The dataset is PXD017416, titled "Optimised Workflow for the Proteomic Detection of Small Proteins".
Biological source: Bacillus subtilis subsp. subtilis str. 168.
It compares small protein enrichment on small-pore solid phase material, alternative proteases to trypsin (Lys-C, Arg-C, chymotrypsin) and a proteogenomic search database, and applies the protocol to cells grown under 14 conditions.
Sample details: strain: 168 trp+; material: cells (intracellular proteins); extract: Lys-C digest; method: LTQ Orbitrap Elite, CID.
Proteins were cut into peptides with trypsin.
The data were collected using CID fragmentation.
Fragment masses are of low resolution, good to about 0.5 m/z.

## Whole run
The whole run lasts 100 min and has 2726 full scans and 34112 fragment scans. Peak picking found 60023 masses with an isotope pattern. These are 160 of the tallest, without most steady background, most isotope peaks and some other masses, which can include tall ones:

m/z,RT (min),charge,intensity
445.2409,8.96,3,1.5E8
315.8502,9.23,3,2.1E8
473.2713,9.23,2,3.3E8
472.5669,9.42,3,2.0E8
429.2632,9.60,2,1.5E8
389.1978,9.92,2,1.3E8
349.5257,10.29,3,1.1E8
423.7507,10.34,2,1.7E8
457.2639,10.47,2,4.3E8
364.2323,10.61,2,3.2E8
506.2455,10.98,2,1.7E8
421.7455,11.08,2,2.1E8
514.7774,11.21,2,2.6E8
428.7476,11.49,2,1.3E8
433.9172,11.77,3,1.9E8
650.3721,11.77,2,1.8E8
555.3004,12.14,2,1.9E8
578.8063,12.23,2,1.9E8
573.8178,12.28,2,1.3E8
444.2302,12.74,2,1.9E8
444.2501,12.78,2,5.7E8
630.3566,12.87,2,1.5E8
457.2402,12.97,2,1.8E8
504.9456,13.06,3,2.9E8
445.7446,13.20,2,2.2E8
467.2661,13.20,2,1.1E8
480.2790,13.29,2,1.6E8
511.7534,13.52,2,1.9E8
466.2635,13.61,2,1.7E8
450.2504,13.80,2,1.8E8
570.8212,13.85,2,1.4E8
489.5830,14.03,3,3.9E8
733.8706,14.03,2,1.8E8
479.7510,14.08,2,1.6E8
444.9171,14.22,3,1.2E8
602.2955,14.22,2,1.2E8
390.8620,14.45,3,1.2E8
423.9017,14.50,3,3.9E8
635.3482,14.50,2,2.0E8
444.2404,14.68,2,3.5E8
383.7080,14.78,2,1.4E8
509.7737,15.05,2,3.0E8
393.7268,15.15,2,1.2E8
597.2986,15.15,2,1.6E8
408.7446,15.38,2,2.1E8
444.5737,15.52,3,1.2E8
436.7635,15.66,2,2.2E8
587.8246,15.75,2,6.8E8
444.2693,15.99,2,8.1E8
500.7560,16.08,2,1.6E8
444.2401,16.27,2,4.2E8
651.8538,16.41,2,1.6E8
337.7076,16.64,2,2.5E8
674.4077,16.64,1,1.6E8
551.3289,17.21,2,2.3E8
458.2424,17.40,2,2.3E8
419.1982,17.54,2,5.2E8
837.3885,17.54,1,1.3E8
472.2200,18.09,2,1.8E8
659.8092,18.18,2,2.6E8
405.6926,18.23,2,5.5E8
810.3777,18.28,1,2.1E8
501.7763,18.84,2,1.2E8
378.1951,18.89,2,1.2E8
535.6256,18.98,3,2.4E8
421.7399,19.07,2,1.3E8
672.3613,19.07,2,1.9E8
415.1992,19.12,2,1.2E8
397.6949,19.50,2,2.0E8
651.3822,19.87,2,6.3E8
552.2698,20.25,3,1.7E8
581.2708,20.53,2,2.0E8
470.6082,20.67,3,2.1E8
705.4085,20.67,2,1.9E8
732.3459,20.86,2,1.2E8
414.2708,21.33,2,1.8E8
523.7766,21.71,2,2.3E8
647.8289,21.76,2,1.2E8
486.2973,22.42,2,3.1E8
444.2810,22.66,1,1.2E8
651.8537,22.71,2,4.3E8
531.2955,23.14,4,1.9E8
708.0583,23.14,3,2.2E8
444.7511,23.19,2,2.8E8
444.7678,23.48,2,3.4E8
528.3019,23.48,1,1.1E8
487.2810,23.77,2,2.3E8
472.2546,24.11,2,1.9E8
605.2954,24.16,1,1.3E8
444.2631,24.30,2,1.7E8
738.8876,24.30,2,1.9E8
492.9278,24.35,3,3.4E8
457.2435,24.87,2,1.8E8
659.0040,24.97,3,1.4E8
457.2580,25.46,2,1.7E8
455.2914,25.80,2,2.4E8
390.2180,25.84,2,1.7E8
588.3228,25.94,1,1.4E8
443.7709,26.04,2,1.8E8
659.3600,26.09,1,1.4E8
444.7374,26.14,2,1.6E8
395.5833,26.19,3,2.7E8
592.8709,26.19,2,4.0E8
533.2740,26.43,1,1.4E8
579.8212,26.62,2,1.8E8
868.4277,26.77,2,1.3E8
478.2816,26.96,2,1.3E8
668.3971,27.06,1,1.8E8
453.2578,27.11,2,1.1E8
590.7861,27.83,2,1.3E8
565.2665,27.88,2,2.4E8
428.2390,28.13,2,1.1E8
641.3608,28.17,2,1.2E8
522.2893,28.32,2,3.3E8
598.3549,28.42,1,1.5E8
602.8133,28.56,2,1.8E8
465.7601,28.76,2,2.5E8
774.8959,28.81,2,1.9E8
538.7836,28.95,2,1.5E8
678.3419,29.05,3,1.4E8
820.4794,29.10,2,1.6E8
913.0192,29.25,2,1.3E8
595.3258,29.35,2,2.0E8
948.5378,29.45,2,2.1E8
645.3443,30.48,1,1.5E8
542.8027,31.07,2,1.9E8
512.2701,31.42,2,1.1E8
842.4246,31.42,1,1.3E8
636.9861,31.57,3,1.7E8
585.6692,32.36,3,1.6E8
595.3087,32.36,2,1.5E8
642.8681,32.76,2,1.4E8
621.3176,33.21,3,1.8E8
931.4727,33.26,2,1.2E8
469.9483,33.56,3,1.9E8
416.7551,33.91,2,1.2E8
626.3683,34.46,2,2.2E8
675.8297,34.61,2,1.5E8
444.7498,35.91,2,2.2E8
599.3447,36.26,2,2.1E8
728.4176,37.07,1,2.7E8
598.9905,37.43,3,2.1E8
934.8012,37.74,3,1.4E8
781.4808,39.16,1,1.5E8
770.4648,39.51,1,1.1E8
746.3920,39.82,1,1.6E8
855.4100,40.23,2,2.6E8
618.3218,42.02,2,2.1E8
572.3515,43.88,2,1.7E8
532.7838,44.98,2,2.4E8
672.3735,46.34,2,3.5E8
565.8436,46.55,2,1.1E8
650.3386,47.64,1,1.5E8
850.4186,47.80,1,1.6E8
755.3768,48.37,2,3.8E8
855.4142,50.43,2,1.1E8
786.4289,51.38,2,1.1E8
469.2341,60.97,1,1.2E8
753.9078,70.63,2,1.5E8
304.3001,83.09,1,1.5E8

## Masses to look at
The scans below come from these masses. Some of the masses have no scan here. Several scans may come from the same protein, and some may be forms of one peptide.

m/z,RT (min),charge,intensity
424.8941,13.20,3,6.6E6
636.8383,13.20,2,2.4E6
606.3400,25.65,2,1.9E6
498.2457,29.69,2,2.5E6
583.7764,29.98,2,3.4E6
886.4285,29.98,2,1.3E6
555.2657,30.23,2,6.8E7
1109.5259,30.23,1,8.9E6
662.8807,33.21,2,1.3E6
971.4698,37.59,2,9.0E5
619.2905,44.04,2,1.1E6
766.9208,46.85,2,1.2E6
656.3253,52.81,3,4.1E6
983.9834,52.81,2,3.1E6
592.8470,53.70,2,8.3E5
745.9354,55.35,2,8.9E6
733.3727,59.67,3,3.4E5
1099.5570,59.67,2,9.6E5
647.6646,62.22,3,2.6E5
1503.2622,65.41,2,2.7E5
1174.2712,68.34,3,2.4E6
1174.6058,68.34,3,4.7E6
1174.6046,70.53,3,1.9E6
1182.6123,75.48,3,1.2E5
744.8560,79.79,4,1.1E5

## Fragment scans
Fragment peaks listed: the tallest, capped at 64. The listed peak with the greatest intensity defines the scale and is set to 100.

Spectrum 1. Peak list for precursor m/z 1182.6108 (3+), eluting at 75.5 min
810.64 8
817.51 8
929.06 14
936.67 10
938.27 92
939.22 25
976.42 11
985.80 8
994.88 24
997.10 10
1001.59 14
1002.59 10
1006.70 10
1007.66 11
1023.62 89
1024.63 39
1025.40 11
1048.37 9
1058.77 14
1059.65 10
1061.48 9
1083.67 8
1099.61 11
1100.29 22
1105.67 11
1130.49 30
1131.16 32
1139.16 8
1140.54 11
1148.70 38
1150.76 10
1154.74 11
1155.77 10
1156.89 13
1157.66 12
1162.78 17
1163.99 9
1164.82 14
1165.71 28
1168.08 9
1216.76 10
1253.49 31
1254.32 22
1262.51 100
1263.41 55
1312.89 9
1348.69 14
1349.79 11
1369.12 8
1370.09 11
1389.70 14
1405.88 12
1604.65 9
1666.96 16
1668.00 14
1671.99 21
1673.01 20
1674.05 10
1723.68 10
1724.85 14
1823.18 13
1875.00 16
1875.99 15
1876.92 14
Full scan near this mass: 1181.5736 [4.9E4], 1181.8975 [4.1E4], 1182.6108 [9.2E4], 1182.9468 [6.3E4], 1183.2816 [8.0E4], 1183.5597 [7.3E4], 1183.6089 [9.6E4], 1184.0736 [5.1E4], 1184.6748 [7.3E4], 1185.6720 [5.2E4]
Likeliest peptide: [+26.0157]-ITVSNGVLNVPNNPIIPFIEGDGTGPDIWNAASK
Chance of being right: 35%
Also possible: anything else (65%)
Source protein: Isocitrate dehydrogenase [NADP] (icd, P39126), if the peptide is right
Identified fragments: 1001.59 [y9] | 1875.00 [y18] | 938.27 [y18++] | 994.88 [y19++] | 1262.51 [y24++] | 1369.12 [y26++] | 810.64 [b8] | 1023.62 [b10] | 1348.69 [b13] | 1671.99 [b16] | 1165.71 [b22++] | 1312.89 [b26-H2O++] | 1156.89 [y22++ or b22-H2O++] | 1216.76 [y12 or b12-H2O] | 1002.59 [y9 M+1] | 1024.63 [b10 M+1] | 1349.79 [b13 M+1] | 1673.01 [b16 M+1] | 1875.99 [y18 M+1]

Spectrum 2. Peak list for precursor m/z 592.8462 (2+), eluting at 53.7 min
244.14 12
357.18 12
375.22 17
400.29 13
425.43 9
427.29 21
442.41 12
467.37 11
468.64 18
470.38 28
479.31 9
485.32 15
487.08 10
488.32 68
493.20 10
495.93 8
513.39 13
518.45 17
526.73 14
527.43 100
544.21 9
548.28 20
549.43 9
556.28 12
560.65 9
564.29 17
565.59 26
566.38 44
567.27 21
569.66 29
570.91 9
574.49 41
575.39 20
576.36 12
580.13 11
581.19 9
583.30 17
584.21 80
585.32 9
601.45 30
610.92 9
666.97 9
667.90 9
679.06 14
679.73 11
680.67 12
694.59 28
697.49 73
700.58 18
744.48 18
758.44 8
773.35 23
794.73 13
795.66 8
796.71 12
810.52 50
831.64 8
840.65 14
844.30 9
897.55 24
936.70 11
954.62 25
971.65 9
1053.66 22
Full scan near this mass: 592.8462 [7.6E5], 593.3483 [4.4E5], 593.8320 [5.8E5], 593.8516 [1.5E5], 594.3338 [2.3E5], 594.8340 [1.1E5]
Likeliest peptide: VNPSSVILSGVL
Chance of being right: 99%
Source protein: Isocitrate dehydrogenase [NADP] (icd, P39126)
Identified fragments: 375.22 [y4] | 488.32 [y5] | 601.45 [y6] | 700.58 [y7] | 971.65 [y10] | 485.32 [b5] | 697.49 [b7] | 810.52 [b8] | 897.55 [b9] | 954.62 [b10] | 1053.66 [b11] | 470.38 [y5-H2O] | 467.37 [b5-H2O] | 566.38 [b6-H2O] | 584.21 [p-H2O++] | 567.27 [b6-H2O M+1]

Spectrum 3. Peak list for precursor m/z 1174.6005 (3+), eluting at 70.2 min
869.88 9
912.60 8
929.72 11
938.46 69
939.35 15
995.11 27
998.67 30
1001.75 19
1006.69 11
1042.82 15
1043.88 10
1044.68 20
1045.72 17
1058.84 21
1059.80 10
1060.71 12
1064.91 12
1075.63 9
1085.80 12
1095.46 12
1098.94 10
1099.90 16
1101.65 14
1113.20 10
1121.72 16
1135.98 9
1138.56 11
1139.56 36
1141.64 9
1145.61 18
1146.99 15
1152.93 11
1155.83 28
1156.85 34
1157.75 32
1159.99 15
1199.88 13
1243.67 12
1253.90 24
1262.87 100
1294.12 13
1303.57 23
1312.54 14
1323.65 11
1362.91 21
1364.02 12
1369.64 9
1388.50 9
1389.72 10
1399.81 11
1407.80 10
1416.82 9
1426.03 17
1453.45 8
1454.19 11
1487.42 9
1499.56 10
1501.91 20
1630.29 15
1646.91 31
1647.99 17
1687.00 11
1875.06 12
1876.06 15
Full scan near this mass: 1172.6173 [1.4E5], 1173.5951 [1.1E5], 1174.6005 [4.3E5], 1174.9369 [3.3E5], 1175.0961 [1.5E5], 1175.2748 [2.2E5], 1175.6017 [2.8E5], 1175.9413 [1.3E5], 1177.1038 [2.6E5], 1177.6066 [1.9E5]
Likeliest peptide: ITVSN[+0.9840]GVLNVPNNPIIPFIEGDGTGPDIWN[+0.9840]AASK
Chance of being right: 25%
Also possible: ITVSNGVLN[+0.9840]VPNNPIIPFIEGDGTGPDIWN[+0.9840]AASK (15%); ITVSNGVLNVPN[+0.9840]NPIIPFIEGDGTGPDIWN[+0.9840]AASK (5%); ITVSNGVLNVPNN[+0.9840]PIIPFIEGDGTGPDIWN[+0.9840]AASK (5%); anything else (50%)
Source protein: Isocitrate dehydrogenase [NADP] (icd, P39126), if the peptide is right
Identified fragments (best match): 1389.72 [y14] | 1876.06 [y18] | 938.46 [y18++] | 995.11 [y19++] | 1156.85 [y22++] | 1262.87 [y24++] | 1312.54 [y25++] | 1369.64 [y26++] | 1426.03 [y27++] | 998.67 [b10] | 1323.65 [b13] | 1646.91 [b16] | 1647.99 [b16 M+1]

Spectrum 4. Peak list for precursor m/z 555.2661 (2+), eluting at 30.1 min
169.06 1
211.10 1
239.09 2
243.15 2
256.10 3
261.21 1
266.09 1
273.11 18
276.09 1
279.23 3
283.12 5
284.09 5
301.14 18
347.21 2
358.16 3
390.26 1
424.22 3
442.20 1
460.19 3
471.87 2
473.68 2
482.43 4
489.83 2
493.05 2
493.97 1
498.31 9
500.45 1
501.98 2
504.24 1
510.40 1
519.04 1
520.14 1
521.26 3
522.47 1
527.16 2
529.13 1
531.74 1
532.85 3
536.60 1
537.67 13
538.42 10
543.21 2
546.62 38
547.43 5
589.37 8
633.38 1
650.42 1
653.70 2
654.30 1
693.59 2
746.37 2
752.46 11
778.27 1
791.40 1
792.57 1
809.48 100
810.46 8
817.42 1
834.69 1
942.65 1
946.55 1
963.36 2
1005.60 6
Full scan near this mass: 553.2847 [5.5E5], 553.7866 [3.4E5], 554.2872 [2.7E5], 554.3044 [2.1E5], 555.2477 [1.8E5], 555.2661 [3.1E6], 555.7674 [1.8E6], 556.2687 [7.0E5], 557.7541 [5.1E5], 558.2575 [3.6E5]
Likeliest peptide: NWGYELAEK
Chance of being right: 99%
Source protein: Isocitrate dehydrogenase [NADP] (icd, P39126)
Identified fragments: 347.21 [y3] | 460.19 [y4] | 589.37 [y5] | 752.46 [y6] | 809.48 [y7] | 498.31 [y8++] | 301.14 [b2] | 358.16 [b3] | 521.26 [b4] | 963.36 [b8] | 283.12 [b2-H2O] | 746.37 [b6-NH3] | 273.11 [a2] | 546.62 [p-H2O++] | 810.46 [y7 M+1]

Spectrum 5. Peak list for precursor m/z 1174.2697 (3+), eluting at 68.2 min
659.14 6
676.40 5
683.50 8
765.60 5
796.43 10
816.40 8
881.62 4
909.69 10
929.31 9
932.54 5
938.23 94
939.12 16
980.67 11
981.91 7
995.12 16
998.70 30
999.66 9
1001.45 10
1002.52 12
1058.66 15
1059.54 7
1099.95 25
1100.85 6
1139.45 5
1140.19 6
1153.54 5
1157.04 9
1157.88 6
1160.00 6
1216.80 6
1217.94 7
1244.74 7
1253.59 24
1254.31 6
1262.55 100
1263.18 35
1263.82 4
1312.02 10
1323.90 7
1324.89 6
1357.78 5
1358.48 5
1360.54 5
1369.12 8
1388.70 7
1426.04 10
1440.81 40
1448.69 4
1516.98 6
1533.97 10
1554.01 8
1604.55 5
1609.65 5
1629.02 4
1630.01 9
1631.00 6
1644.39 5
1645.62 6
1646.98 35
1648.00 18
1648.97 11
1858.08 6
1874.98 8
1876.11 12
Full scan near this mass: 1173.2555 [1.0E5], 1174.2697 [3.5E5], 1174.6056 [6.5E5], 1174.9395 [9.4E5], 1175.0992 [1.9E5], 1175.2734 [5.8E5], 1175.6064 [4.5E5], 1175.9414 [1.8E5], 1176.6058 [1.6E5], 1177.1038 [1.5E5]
Likeliest peptide: ITVSN[+0.9840]GVLNVPNNPIIPFIEGDGTGPDIWNAASK
Chance of being right: 30%
Also possible: ITVSNGVLNVPNN[+0.9840]PIIPFIEGDGTGPDIWNAASK (25%); ITVSNGVLN[+0.9840]VPNNPIIPFIEGDGTGPDIWNAASK (20%); ITVSNGVLNVPN[+0.9840]NPIIPFIEGDGTGPDIWNAASK (10%); anything else (15%)
Source protein: Isocitrate dehydrogenase [NADP] (icd, P39126)
Identified fragments (best match): 676.40 [y6] | 1058.66 [y10] | 1216.80 [y12] | 1388.70 [y14] | 1874.98 [y18] | 938.23 [y18++] | 1099.95 [y21++] | 1157.04 [y22++] | 1262.55 [y24++] | 1312.02 [y25++] | 1604.55 [y31++] | 998.70 [b10] | 1323.90 [b13] | 1533.97 [b15] | 1646.98 [b16] | 1002.52 [b19++] | 1644.39 [b32++] | 881.62 [b9-H2O] | 980.67 [b10-H2O] | 1629.02 [b16-H2O] | 1630.01 [b16-NH3] | 1357.78 [b27-H2O++] | 999.66 [b10 M+1] | 1059.54 [y10 M+1] | 1324.89 [b13 M+1] | 1648.00 [b16 M+1]

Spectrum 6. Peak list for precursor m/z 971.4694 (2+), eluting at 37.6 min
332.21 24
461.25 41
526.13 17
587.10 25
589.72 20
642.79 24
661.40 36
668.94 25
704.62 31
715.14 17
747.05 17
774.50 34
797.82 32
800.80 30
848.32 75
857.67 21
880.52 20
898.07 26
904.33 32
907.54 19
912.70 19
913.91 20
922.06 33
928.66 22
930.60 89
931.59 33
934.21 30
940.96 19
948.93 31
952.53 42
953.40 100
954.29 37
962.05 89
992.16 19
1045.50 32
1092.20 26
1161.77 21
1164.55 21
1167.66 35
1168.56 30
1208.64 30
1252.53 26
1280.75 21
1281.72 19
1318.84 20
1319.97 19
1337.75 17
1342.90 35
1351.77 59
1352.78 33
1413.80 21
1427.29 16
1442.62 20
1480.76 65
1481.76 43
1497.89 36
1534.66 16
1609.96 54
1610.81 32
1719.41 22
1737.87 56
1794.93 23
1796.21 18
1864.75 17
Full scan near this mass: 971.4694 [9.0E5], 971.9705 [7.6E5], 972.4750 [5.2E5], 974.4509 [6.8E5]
Likeliest peptide: VFTWAQ[+0.9840]YDRIAEEQGK
Chance of being right: 95%
Source protein: Isocitrate dehydrogenase [NADP] (icd, P39126)
Identified fragments: 332.21 [y3] | 461.25 [y4] | 661.40 [y6] | 774.50 [y7] | 930.60 [y8] | 1045.50 [y9] | 1208.64 [y10] | 1337.75 [y11] | 797.82 [y13++] | 922.06 [y15++] | 1281.72 [b10] | 880.52 [b7-NH3] | 962.05 [p-H2O++] | 931.59 [y8 M+1]

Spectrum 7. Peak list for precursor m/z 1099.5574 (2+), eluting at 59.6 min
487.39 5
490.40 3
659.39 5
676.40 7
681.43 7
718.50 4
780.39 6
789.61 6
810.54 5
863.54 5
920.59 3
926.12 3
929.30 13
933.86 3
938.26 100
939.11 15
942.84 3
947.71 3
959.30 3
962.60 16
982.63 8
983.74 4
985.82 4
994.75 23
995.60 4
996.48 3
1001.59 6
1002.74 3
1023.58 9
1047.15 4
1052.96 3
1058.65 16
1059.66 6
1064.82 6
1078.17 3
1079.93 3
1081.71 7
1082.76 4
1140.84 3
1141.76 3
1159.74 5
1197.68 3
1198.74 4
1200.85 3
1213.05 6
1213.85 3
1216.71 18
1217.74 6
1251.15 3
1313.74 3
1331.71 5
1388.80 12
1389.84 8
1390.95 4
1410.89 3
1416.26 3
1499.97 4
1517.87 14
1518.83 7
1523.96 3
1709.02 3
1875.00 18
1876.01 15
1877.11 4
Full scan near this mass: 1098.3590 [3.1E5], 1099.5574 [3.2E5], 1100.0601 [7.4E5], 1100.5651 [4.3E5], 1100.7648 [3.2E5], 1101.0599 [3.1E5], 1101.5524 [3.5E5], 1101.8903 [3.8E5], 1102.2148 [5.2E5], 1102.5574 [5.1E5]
Likeliest peptide: PIIPFIEGDGTGPDIWNAASK
Chance of being right: 99%
Source protein: Isocitrate dehydrogenase [NADP] (icd, P39126)
Identified fragments: 490.40 [y5] | 676.40 [y6] | 789.61 [y7] | 1001.59 [y9] | 1058.65 [y10] | 1159.74 [y11] | 1216.71 [y12] | 1331.71 [y13] | 1388.80 [y14] | 1517.87 [y15] | 1875.00 [y18] | 938.26 [y18++] | 994.75 [y19++] | 681.43 [b6] | 810.54 [b7] | 982.63 [b9] | 1140.84 [b11] | 1197.68 [b12] | 1709.02 [b16] | 659.39 [y6-NH3] | 1141.76 [y11-H2O] | 1198.74 [y12-H2O] | 1313.74 [y13-H2O] | 929.30 [y18-H2O++] | 983.74 [b9 M+1] | 1002.74 [y9 M+1] | 1059.66 [y10 M+1] | 1217.74 [y12 M+1] | 1389.84 [y14 M+1] | 1518.83 [y15 M+1]

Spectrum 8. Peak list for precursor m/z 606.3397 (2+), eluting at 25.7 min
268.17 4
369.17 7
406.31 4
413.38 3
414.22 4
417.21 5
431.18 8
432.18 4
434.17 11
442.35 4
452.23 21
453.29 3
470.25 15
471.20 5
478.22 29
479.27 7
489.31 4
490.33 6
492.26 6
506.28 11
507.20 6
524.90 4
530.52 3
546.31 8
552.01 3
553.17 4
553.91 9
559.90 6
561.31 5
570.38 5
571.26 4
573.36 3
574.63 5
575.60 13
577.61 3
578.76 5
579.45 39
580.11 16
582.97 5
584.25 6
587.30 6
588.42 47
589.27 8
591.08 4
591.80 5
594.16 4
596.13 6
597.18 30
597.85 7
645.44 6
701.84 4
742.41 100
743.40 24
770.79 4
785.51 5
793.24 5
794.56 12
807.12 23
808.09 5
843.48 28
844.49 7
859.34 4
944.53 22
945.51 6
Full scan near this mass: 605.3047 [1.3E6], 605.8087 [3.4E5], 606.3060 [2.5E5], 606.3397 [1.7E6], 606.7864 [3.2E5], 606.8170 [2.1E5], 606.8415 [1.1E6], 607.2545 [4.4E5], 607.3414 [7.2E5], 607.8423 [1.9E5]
Likeliest peptide: GPLTTPVGGGIRS
Chance of being right: 99%
Source protein: Isocitrate dehydrogenase [NADP] (icd, P39126)
Identified fragments: 489.31 [y5] | 546.31 [y6] | 645.44 [y7] | 742.41 [y8] | 843.48 [y9] | 944.53 [y10] | 268.17 [b3] | 369.17 [b4] | 470.25 [b5] | 553.91 [b12++] | 414.22 [y4-H2O] | 452.23 [b5-H2O] | 442.35 [a5] | 597.18 [p-H2O++] | 453.29 [b5-H2O M+1] | 743.40 [y8 M+1] | 844.49 [y9 M+1] | 945.51 [y10 M+1]

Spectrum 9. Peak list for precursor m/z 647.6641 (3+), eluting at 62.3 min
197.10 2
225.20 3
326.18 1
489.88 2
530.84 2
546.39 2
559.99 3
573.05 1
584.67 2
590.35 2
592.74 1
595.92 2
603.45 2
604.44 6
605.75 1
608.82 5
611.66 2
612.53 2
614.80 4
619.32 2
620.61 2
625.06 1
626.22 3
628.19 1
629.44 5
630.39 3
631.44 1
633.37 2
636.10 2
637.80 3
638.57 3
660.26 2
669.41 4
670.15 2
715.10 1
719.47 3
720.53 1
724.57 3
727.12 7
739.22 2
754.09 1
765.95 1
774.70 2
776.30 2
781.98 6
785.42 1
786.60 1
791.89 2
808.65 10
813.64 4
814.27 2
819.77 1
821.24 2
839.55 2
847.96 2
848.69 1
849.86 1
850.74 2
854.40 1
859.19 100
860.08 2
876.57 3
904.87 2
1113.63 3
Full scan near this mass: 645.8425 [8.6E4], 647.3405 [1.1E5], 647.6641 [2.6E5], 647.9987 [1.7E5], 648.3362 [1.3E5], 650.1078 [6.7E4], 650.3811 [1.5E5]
Likeliest peptide: [+26.0157]-VVTYDFARLMDGATEVK
Chance of being right: 80%
Also possible: anything else (20%)
Source protein: Isocitrate dehydrogenase [NADP] (icd, P39126), if the peptide is right
Identified fragments: 719.47 [y7] | 727.12 [y13++] | 808.65 [y14++] | 859.19 [y15++] | 225.20 [b2] | 724.57 [b13-H2O++] | 720.53 [y7 M+1]

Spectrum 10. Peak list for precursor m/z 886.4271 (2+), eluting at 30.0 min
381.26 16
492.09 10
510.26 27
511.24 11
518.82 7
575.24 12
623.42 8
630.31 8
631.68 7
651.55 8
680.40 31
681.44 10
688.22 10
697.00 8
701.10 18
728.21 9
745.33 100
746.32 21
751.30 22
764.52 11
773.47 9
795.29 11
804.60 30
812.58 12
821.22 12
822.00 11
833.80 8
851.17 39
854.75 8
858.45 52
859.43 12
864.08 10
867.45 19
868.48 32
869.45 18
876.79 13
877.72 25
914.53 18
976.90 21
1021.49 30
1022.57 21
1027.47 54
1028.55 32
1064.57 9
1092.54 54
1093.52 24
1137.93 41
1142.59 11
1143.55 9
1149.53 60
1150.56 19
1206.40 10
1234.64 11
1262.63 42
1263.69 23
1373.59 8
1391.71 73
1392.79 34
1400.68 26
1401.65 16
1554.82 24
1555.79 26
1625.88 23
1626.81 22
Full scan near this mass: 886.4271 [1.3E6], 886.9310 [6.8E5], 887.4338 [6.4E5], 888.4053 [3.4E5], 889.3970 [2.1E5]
Likeliest peptide: RENTEDIYAGIEYAK
Chance of being right: 99%
Source protein: Isocitrate dehydrogenase [NADP] (icd, P39126)
Identified fragments: 381.26 [y3] | 510.26 [y4] | 623.42 [y5] | 680.40 [y6] | 751.30 [y7] | 914.53 [y8] | 1027.47 [y9] | 1142.59 [y10] | 630.31 [b5] | 745.33 [b6] | 858.45 [b7] | 1021.49 [b8] | 1092.54 [b9] | 1149.53 [b10] | 1262.63 [b11] | 631.68 [b11++] | 1391.71 [b12] | 1554.82 [b13] | 1625.88 [b14] | 1373.59 [b12-H2O] | 1064.57 [a9] | 1234.64 [a11] | 877.72 [p-H2O++] | 511.24 [y4 M+1] | 681.44 [y6 M+1] | 746.32 [b6 M+1] | 859.43 [b7 M+1] | 1022.57 [b8 M+1] | 1028.55 [y9 M+1] | 1093.52 [b9 M+1] | 1143.55 [y10 M+1] | 1150.56 [b10 M+1] | 1263.69 [b11 M+1] | 1392.79 [b12 M+1] | 1555.79 [b13 M+1] | 1626.81 [b14 M+1]

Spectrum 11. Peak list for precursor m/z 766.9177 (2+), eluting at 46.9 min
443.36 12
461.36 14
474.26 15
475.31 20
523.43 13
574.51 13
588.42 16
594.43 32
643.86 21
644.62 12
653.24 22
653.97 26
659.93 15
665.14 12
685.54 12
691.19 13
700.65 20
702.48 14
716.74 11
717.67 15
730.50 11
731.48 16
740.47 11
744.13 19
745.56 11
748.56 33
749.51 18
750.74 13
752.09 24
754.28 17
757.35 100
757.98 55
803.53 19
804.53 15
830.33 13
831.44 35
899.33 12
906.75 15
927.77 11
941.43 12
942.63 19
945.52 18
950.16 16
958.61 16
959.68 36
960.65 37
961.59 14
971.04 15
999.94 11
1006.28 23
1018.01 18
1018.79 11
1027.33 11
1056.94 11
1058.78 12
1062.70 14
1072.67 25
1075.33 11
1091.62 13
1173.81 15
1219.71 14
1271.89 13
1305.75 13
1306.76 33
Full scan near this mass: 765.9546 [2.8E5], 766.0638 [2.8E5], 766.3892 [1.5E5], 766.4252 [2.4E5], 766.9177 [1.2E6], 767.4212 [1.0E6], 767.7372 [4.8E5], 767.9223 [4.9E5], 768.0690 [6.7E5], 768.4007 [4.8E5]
Likeliest peptide: LISFLQNELN[+0.9840]VNK
Chance of being right: 50%
Also possible: LISFLQNELNVN[+0.9840]K (50%)
Source protein: Isocitrate dehydrogenase [NADP] (icd, P39126)
Identified fragments (best match): 475.31 [y4] | 588.42 [y5] | 831.44 [y7] | 959.68 [y8] | 1072.67 [y9] | 1219.71 [y10] | 1306.76 [y11] | 653.97 [y11++] | 461.36 [b4] | 574.51 [b5] | 702.48 [b6] | 945.52 [b8] | 1058.78 [b9] | 1173.81 [b10] | 443.36 [b4-H2O] | 757.98 [p-H2O++]

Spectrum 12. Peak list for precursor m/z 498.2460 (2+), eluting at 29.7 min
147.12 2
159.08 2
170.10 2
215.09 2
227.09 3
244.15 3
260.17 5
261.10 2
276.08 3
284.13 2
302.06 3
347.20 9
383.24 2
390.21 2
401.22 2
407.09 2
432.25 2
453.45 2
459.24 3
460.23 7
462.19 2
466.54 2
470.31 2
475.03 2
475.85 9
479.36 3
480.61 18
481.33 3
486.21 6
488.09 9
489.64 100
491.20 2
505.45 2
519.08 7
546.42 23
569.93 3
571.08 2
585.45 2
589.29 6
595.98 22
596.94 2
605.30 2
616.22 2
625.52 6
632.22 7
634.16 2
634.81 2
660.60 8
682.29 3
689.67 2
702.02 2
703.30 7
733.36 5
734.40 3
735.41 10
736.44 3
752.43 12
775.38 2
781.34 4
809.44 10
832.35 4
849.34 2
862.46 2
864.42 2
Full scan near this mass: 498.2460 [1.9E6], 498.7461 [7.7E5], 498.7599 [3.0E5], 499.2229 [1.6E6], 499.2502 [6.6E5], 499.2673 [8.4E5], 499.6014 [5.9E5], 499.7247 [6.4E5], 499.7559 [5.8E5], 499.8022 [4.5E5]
Compared with scan 4, the neutral mass is about 114.04 Da lighter. Shared peaks include that scan's y3, y4, y5, y6 and y7. Moved by the same mass: that scan's b3 to 244.15 (b2 here), b4 to 407.09 (b3 here), b8 to 849.34 (b7 here).
Likeliest peptide: WGYELAEK
Chance of being right: 99%
Source protein: Isocitrate dehydrogenase [NADP] (icd, P39126)
Identified fragments: 147.12 [y1] | 276.08 [y2] | 347.20 [y3] | 460.23 [y4] | 589.29 [y5] | 752.43 [y6] | 809.44 [y7] | 244.15 [b2] | 407.09 [b3] | 849.34 [b7] | 735.41 [y6-NH3] | 489.64 [p-H2O++] | 736.44 [y6-NH3 M+1]

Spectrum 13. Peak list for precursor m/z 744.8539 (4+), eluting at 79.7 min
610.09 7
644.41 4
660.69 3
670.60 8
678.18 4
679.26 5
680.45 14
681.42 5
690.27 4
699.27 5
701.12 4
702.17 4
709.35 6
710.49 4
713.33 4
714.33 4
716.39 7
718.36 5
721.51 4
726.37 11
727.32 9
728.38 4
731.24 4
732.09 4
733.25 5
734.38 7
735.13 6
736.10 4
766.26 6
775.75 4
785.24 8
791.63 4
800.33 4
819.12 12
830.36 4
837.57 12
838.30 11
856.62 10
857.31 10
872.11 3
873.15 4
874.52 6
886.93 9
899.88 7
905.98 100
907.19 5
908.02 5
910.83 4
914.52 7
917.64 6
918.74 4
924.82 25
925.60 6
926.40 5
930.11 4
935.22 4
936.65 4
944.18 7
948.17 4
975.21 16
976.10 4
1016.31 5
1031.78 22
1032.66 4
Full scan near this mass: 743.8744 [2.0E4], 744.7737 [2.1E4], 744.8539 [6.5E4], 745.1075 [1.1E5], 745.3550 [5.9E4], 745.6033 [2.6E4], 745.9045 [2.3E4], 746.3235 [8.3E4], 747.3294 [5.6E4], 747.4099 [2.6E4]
Likeliest peptide: RPEDTDMVIFREN[+0.9840]TEDIYAGIEYAK
Chance of being right: 20%
Also possible: RPEDTDMVIFR[+0.9840]ENTEDIYAGIEYAK (15%); anything else (65%)
Source protein: Isocitrate dehydrogenase [NADP] (icd, P39126), if the peptide is right
Identified fragments (best match): 680.45 [y6] | 914.52 [y8] | 886.93 [y15++] | 714.33 [b6] | 681.42 [y6 M+1]

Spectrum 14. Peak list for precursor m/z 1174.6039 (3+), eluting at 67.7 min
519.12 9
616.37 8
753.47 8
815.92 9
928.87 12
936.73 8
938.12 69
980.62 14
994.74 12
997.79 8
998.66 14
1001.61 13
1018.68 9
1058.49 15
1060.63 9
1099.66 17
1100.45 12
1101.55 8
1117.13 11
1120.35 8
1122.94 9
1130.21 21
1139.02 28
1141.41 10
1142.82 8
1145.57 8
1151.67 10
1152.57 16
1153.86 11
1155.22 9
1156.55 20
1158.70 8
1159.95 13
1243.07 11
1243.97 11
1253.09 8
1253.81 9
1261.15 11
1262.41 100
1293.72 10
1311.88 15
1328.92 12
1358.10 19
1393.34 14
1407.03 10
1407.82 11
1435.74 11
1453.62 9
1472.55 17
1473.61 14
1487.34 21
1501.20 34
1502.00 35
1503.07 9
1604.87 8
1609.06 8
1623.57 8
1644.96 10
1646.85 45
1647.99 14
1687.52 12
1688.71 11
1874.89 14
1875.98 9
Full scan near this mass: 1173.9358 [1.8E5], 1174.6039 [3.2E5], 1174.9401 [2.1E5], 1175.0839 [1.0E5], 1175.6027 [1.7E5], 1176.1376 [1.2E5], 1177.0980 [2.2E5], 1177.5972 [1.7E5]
Likeliest peptide: ITVSN[+0.9840]GVLNVPN[+0.9840]NPIIPFIEGDGTGPDIWNAASK
Chance of being right: 50%
Also possible: ITVSNGVLN[+0.9840]VPN[+0.9840]NPIIPFIEGDGTGPDIWNAASK (10%); ITVSNGVLN[+0.9840]VPNNPIIPFIEGDGTGPDIWNAASK with an M+1 precursor (10%); ITVSN[+0.9840]GVLNVPNN[+0.9840]PIIPFIEGDGTGPDIWNAASK (10%); anything else (20%)
Source protein: Isocitrate dehydrogenase [NADP] (icd, P39126), if the peptide is right
Identified fragments (best match): 1001.61 [y9] | 1058.49 [y10] | 1874.89 [y18] | 938.12 [y18++] | 994.74 [y19++] | 1099.66 [y21++] | 1156.55 [y22++] | 1262.41 [y24++] | 1604.87 [y31++] | 998.66 [b10] | 1153.86 [b22++] | 1261.15 [b25++] | 1644.96 [b32++] | 1253.81 [y24-H2O++] | 980.62 [b10-H2O] | 1875.98 [y18 M+1]

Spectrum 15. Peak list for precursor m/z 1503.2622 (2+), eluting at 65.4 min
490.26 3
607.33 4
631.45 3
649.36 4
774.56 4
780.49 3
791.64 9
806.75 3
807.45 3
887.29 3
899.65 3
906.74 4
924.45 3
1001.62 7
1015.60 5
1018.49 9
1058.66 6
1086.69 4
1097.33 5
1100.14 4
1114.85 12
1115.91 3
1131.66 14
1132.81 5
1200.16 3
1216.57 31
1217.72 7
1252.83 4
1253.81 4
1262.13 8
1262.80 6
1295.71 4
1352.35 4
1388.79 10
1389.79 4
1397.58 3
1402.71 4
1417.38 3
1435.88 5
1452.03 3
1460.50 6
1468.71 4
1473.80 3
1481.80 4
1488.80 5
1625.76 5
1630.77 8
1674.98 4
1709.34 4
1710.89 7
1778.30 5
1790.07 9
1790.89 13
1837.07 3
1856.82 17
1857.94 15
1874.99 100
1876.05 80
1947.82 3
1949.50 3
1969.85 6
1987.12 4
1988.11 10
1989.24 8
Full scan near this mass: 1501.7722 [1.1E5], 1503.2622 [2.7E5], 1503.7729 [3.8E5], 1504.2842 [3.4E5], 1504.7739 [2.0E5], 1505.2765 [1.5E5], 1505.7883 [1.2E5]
Compared with scan 7, the neutral mass is about 807.41 Da heavier. The peaks in common include scan 7's y5, y10, y12, y14 and y18. Shifted by that mass: that scan's b9 to 1790.07 (b17 here).
Likeliest peptide: GVLNVPNNPIIPFIEGDGTGPDIWNAASK
Chance of being right: 90%
Source protein: Isocitrate dehydrogenase [NADP] (icd, P39126)
Identified fragments: 490.26 [y5] | 1058.66 [y10] | 1216.57 [y12] | 1388.79 [y14] | 1630.77 [y16] | 1874.99 [y18] | 1988.11 [y19] | 1018.49 [b10] | 1131.66 [b11] | 1674.98 [b16] | 1790.07 [b17] | 791.64 [b8-NH3] | 1114.85 [b11-NH3] | 1987.12 [b20-H2O] | 780.49 [a8] | 1115.91 [b11-NH3 M+1] | 1132.81 [b11 M+1] | 1217.72 [y12 M+1] | 1389.79 [y14 M+1] | 1876.05 [y18 M+1] | 1989.24 [y19 M+1]

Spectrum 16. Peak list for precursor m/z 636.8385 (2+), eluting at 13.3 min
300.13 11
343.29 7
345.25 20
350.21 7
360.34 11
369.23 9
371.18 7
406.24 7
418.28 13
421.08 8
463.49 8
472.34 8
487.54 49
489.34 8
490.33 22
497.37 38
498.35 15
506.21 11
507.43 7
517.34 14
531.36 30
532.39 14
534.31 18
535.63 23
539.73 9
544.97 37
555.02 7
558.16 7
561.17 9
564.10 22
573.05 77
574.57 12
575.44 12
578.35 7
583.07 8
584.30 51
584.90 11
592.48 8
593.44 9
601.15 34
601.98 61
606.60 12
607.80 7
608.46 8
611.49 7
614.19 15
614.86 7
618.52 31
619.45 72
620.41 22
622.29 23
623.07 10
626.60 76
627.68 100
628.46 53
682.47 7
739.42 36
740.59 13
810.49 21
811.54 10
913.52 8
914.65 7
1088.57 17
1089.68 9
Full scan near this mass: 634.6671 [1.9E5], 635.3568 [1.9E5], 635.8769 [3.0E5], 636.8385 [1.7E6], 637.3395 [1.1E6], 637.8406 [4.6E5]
Likeliest peptide: AIDYAIEHGRK
Chance of being right: 99%
Source protein: Isocitrate dehydrogenase [NADP] (icd, P39126)
Identified fragments: 360.34 [y3] | 497.37 [y4] | 739.42 [y6] | 810.49 [y7] | 487.54 [y8++] | 1088.57 [y9] | 544.97 [y9++] | 300.13 [b3] | 534.31 [b5] | 913.52 [b8] | 343.29 [y3-NH3] | 592.48 [y10-H2O++] | 627.68 [p-H2O++] | 498.35 [y4 M+1] | 740.59 [y6 M+1] | 811.54 [y7 M+1] | 1089.68 [y9 M+1]

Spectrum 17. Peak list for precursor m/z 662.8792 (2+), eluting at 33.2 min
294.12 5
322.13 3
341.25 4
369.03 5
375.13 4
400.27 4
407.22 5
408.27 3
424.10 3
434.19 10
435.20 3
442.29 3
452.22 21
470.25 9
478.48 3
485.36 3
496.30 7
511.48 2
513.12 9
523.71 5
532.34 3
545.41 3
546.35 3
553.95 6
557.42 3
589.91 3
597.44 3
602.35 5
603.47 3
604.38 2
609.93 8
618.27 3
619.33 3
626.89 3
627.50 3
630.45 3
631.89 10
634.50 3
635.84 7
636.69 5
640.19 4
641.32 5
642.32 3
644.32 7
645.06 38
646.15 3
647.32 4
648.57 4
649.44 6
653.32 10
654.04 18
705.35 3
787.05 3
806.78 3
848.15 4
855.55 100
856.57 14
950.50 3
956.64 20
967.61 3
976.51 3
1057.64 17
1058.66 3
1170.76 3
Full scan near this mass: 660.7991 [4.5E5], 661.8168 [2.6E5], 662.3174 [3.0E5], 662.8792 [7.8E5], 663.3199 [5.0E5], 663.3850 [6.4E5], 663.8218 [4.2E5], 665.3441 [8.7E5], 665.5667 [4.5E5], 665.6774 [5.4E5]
Compared with scan 8, this peptide measures about 113.08 Da heavier. Recurring here: scan 8's b5. Moved by the same mass: scan 8's y5 to 602.35 (y6 here), y8 to 855.55 (y9 here), y9 to 956.64 (y10 here), y10 to 1057.64 (y11 here).
Likeliest peptide: GPLTTPVGGGIRSL
Chance of being right: 99%
Source protein: Isocitrate dehydrogenase [NADP] (icd, P39126)
Identified fragments: 545.41 [y5] | 602.35 [y6] | 855.55 [y9] | 956.64 [y10] | 1057.64 [y11] | 1170.76 [y12] | 470.25 [b5] | 950.50 [b11] | 641.32 [y7-H2O] | 452.22 [b5-H2O] | 705.35 [b8-H2O] | 341.25 [a4] | 442.29 [a5] | 654.04 [p-H2O++] | 856.57 [y9 M+1] | 1058.66 [y11 M+1]

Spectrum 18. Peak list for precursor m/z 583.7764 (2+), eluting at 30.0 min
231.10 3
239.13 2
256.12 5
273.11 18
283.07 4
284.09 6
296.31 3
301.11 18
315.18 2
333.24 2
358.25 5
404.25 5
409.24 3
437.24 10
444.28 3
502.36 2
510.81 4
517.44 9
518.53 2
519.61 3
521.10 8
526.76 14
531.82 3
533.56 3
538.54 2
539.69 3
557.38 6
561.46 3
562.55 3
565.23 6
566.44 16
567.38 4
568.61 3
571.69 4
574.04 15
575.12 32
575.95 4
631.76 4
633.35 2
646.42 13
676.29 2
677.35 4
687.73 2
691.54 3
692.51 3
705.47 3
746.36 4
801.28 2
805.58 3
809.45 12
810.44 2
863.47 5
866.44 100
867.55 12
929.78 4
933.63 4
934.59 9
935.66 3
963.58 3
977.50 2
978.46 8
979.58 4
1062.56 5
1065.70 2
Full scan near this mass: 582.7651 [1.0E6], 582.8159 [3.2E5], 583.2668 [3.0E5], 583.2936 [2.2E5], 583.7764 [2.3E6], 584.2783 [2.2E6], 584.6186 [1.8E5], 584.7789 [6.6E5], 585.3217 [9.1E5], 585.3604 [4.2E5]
Against scan 4, this peptide measures about 57.02 Da heavier. Shared peaks include that scan's b2 and b3. Moved by the same mass: that scan's y3 to 404.25, y4 to 517.44, y5 to 646.42, y6 to 809.45, y7 to 866.44.
Likeliest peptide: NWGYELAE[+57.0215]K
Chance of being right: 70%
Also possible: anything else (30%)
Source protein: Isocitrate dehydrogenase [NADP] (icd, P39126), if the peptide is right
Identified fragments: 333.24 [y2] | 404.25 [y3] | 517.44 [y4] | 646.42 [y5] | 809.45 [y6] | 866.44 [y7] | 526.76 [y8++] | 301.11 [b2] | 358.25 [b3] | 283.07 [b2-H2O] | 284.09 [b2-NH3] | 633.35 [b5-NH3] | 746.36 [b6-NH3] | 273.11 [a2] | 575.12 [p-H2O++] | 518.53 [y4 M+1] | 810.44 [y6 M+1] | 867.55 [y7 M+1]

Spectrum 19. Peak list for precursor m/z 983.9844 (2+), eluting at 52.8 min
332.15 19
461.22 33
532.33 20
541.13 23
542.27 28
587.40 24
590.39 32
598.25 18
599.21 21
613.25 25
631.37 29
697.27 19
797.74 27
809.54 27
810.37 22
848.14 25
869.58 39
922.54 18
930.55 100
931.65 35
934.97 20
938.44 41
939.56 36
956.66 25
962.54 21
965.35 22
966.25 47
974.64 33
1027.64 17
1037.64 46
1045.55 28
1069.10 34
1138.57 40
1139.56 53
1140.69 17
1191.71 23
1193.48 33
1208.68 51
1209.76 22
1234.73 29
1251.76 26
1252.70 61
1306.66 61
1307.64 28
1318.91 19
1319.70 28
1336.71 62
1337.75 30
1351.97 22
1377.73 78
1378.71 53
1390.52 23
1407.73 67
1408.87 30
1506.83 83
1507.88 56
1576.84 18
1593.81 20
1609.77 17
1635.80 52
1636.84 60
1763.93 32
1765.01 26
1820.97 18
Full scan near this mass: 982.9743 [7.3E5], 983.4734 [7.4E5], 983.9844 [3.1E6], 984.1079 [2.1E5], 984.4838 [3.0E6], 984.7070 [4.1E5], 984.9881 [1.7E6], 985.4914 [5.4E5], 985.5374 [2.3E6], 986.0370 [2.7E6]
Compared with scan 6, the neutral mass is about 25.03 Da heavier. Recurring here: that scan's y3, y4, y8, y9, y10 and y13++. Moved by the same mass: that scan's b10 to 1306.66.
Likeliest peptide: [+26.0157]-VFTWAQYDRIAEEQGK
Chance of being right: 85%
Also possible: anything else (15%)
Source protein: Isocitrate dehydrogenase [NADP] (icd, P39126)
Identified fragments: 332.15 [y3] | 461.22 [y4] | 590.39 [y5] | 930.55 [y8] | 1045.55 [y9] | 1208.68 [y10] | 1336.71 [y11] | 1407.73 [y12] | 1593.81 [y13] | 797.74 [y13++] | 848.14 [y14++] | 631.37 [b5] | 922.54 [b7] | 1037.64 [b8] | 1193.48 [b9] | 1306.66 [b10] | 1377.73 [b11] | 1506.83 [b12] | 1635.80 [b13] | 1763.93 [b14] | 1820.97 [b15] | 1027.64 [y9-H2O] | 1319.70 [y11-NH3] | 1576.84 [y13-NH3] | 542.27 [b4-H2O] | 613.25 [b5-H2O] | 532.33 [a4] | 931.65 [y8 M+1] | 1209.76 [y10 M+1] | 1307.64 [b10 M+1] | 1337.75 [y11 M+1] | 1378.71 [b11 M+1] | 1408.87 [y12 M+1] | 1507.88 [b12 M+1] | 1636.84 [b13 M+1] | 1765.01 [b14 M+1]

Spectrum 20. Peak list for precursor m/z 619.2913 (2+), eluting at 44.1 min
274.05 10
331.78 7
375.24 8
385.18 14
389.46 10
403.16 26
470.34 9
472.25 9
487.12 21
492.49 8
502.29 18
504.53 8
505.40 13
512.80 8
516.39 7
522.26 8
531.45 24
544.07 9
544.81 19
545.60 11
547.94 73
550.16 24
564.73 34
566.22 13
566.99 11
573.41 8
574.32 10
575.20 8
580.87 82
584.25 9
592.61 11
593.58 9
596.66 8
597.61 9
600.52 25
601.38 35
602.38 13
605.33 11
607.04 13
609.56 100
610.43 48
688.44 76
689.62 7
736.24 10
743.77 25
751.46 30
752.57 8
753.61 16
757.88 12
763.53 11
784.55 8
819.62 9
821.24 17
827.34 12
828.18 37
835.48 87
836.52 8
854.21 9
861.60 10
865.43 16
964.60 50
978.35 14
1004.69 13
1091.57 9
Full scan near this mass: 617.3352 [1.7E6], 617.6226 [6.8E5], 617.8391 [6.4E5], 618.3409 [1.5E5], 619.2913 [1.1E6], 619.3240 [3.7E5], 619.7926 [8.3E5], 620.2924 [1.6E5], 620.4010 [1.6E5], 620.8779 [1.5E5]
Likeliest peptide: [+26.0157]-C[+57.0215]SEFGEELIK
Chance of being right: 90%
Source protein: Isocitrate dehydrogenase [NADP] (icd, P39126)
Identified fragments: 502.29 [y4] | 688.44 [y6] | 835.48 [y7] | 964.60 [y8] | 274.05 [b2] | 403.16 [b3] | 550.16 [b4] | 736.24 [b6] | 865.43 [b7] | 978.35 [b8] | 1091.57 [b9] | 385.18 [b3-H2O] | 375.24 [a3] | 522.26 [a4] | 689.62 [y6 M+1] | 836.52 [y7 M+1]

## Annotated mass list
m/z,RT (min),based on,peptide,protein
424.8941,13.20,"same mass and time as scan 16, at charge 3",AIDYAIEHGRK,icd
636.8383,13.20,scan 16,AIDYAIEHGRK,icd
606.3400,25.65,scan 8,GPLTTPVGGGIRS,icd
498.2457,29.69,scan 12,WGYELAEK,icd
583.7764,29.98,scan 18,NWGYELAE[+57.0215]K (uncertain),"icd, if the peptide is right"
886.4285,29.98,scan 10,RENTEDIYAGIEYAK,icd
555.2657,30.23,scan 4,NWGYELAEK,icd
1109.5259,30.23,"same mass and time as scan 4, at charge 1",NWGYELAEK,icd
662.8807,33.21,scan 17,GPLTTPVGGGIRSL,icd
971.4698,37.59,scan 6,VFTWAQ[+0.9840]YDRIAEEQGK,icd
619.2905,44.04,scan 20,[+26.0157]-C[+57.0215]SEFGEELIK,icd
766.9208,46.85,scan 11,LISFLQNELN[+0.9840]VNK (site uncertain),icd
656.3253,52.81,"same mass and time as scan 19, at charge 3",[+26.0157]-VFTWAQYDRIAEEQGK,icd
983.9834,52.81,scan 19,[+26.0157]-VFTWAQYDRIAEEQGK,icd
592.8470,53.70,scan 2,VNPSSVILSGVL,icd
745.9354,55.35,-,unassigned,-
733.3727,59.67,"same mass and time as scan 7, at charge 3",PIIPFIEGDGTGPDIWNAASK,icd
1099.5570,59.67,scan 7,PIIPFIEGDGTGPDIWNAASK,icd
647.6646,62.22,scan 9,[+26.0157]-VVTYDFARLMDGATEVK (uncertain),"icd, if the peptide is right"
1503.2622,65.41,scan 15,GVLNVPNNPIIPFIEGDGTGPDIWNAASK,icd
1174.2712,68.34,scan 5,ITVSN[+0.9840]GVLNVPNNPIIPFIEGDGTGPDIWNAASK (site uncertain),icd
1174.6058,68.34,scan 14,ITVSN[+0.9840]GVLNVPN[+0.9840]NPIIPFIEGDGTGPDIWNAASK (only a guess),"icd, if the peptide is right"
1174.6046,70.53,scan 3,ITVSN[+0.9840]GVLNVPNNPIIPFIEGDGTGPDIWN[+0.9840]AASK (only a guess),"icd, if the peptide is right"
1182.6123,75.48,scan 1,[+26.0157]-ITVSNGVLNVPNNPIIPFIEGDGTGPDIWNAASK (only a guess),"icd, if the peptide is right"
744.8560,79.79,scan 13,RPEDTDMVIFREN[+0.9840]TEDIYAGIEYAK (only a guess),"icd, if the peptide is right"

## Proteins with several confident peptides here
- Scans 2, 4, 5, 6, 7, 8, 10, 11, 12, 15, 16, 17, 19 and 20: 13 peptides of Isocitrate dehydrogenase [NADP] (icd, P39126). These scans cover residues 7-40, 92-105, 144-158, 166-178, 204-214, 234-242, 248-263, 357-368 and 411-420 of its 423 residues. Scans 1, 3, 9, 13, 14 and 18 may belong here too.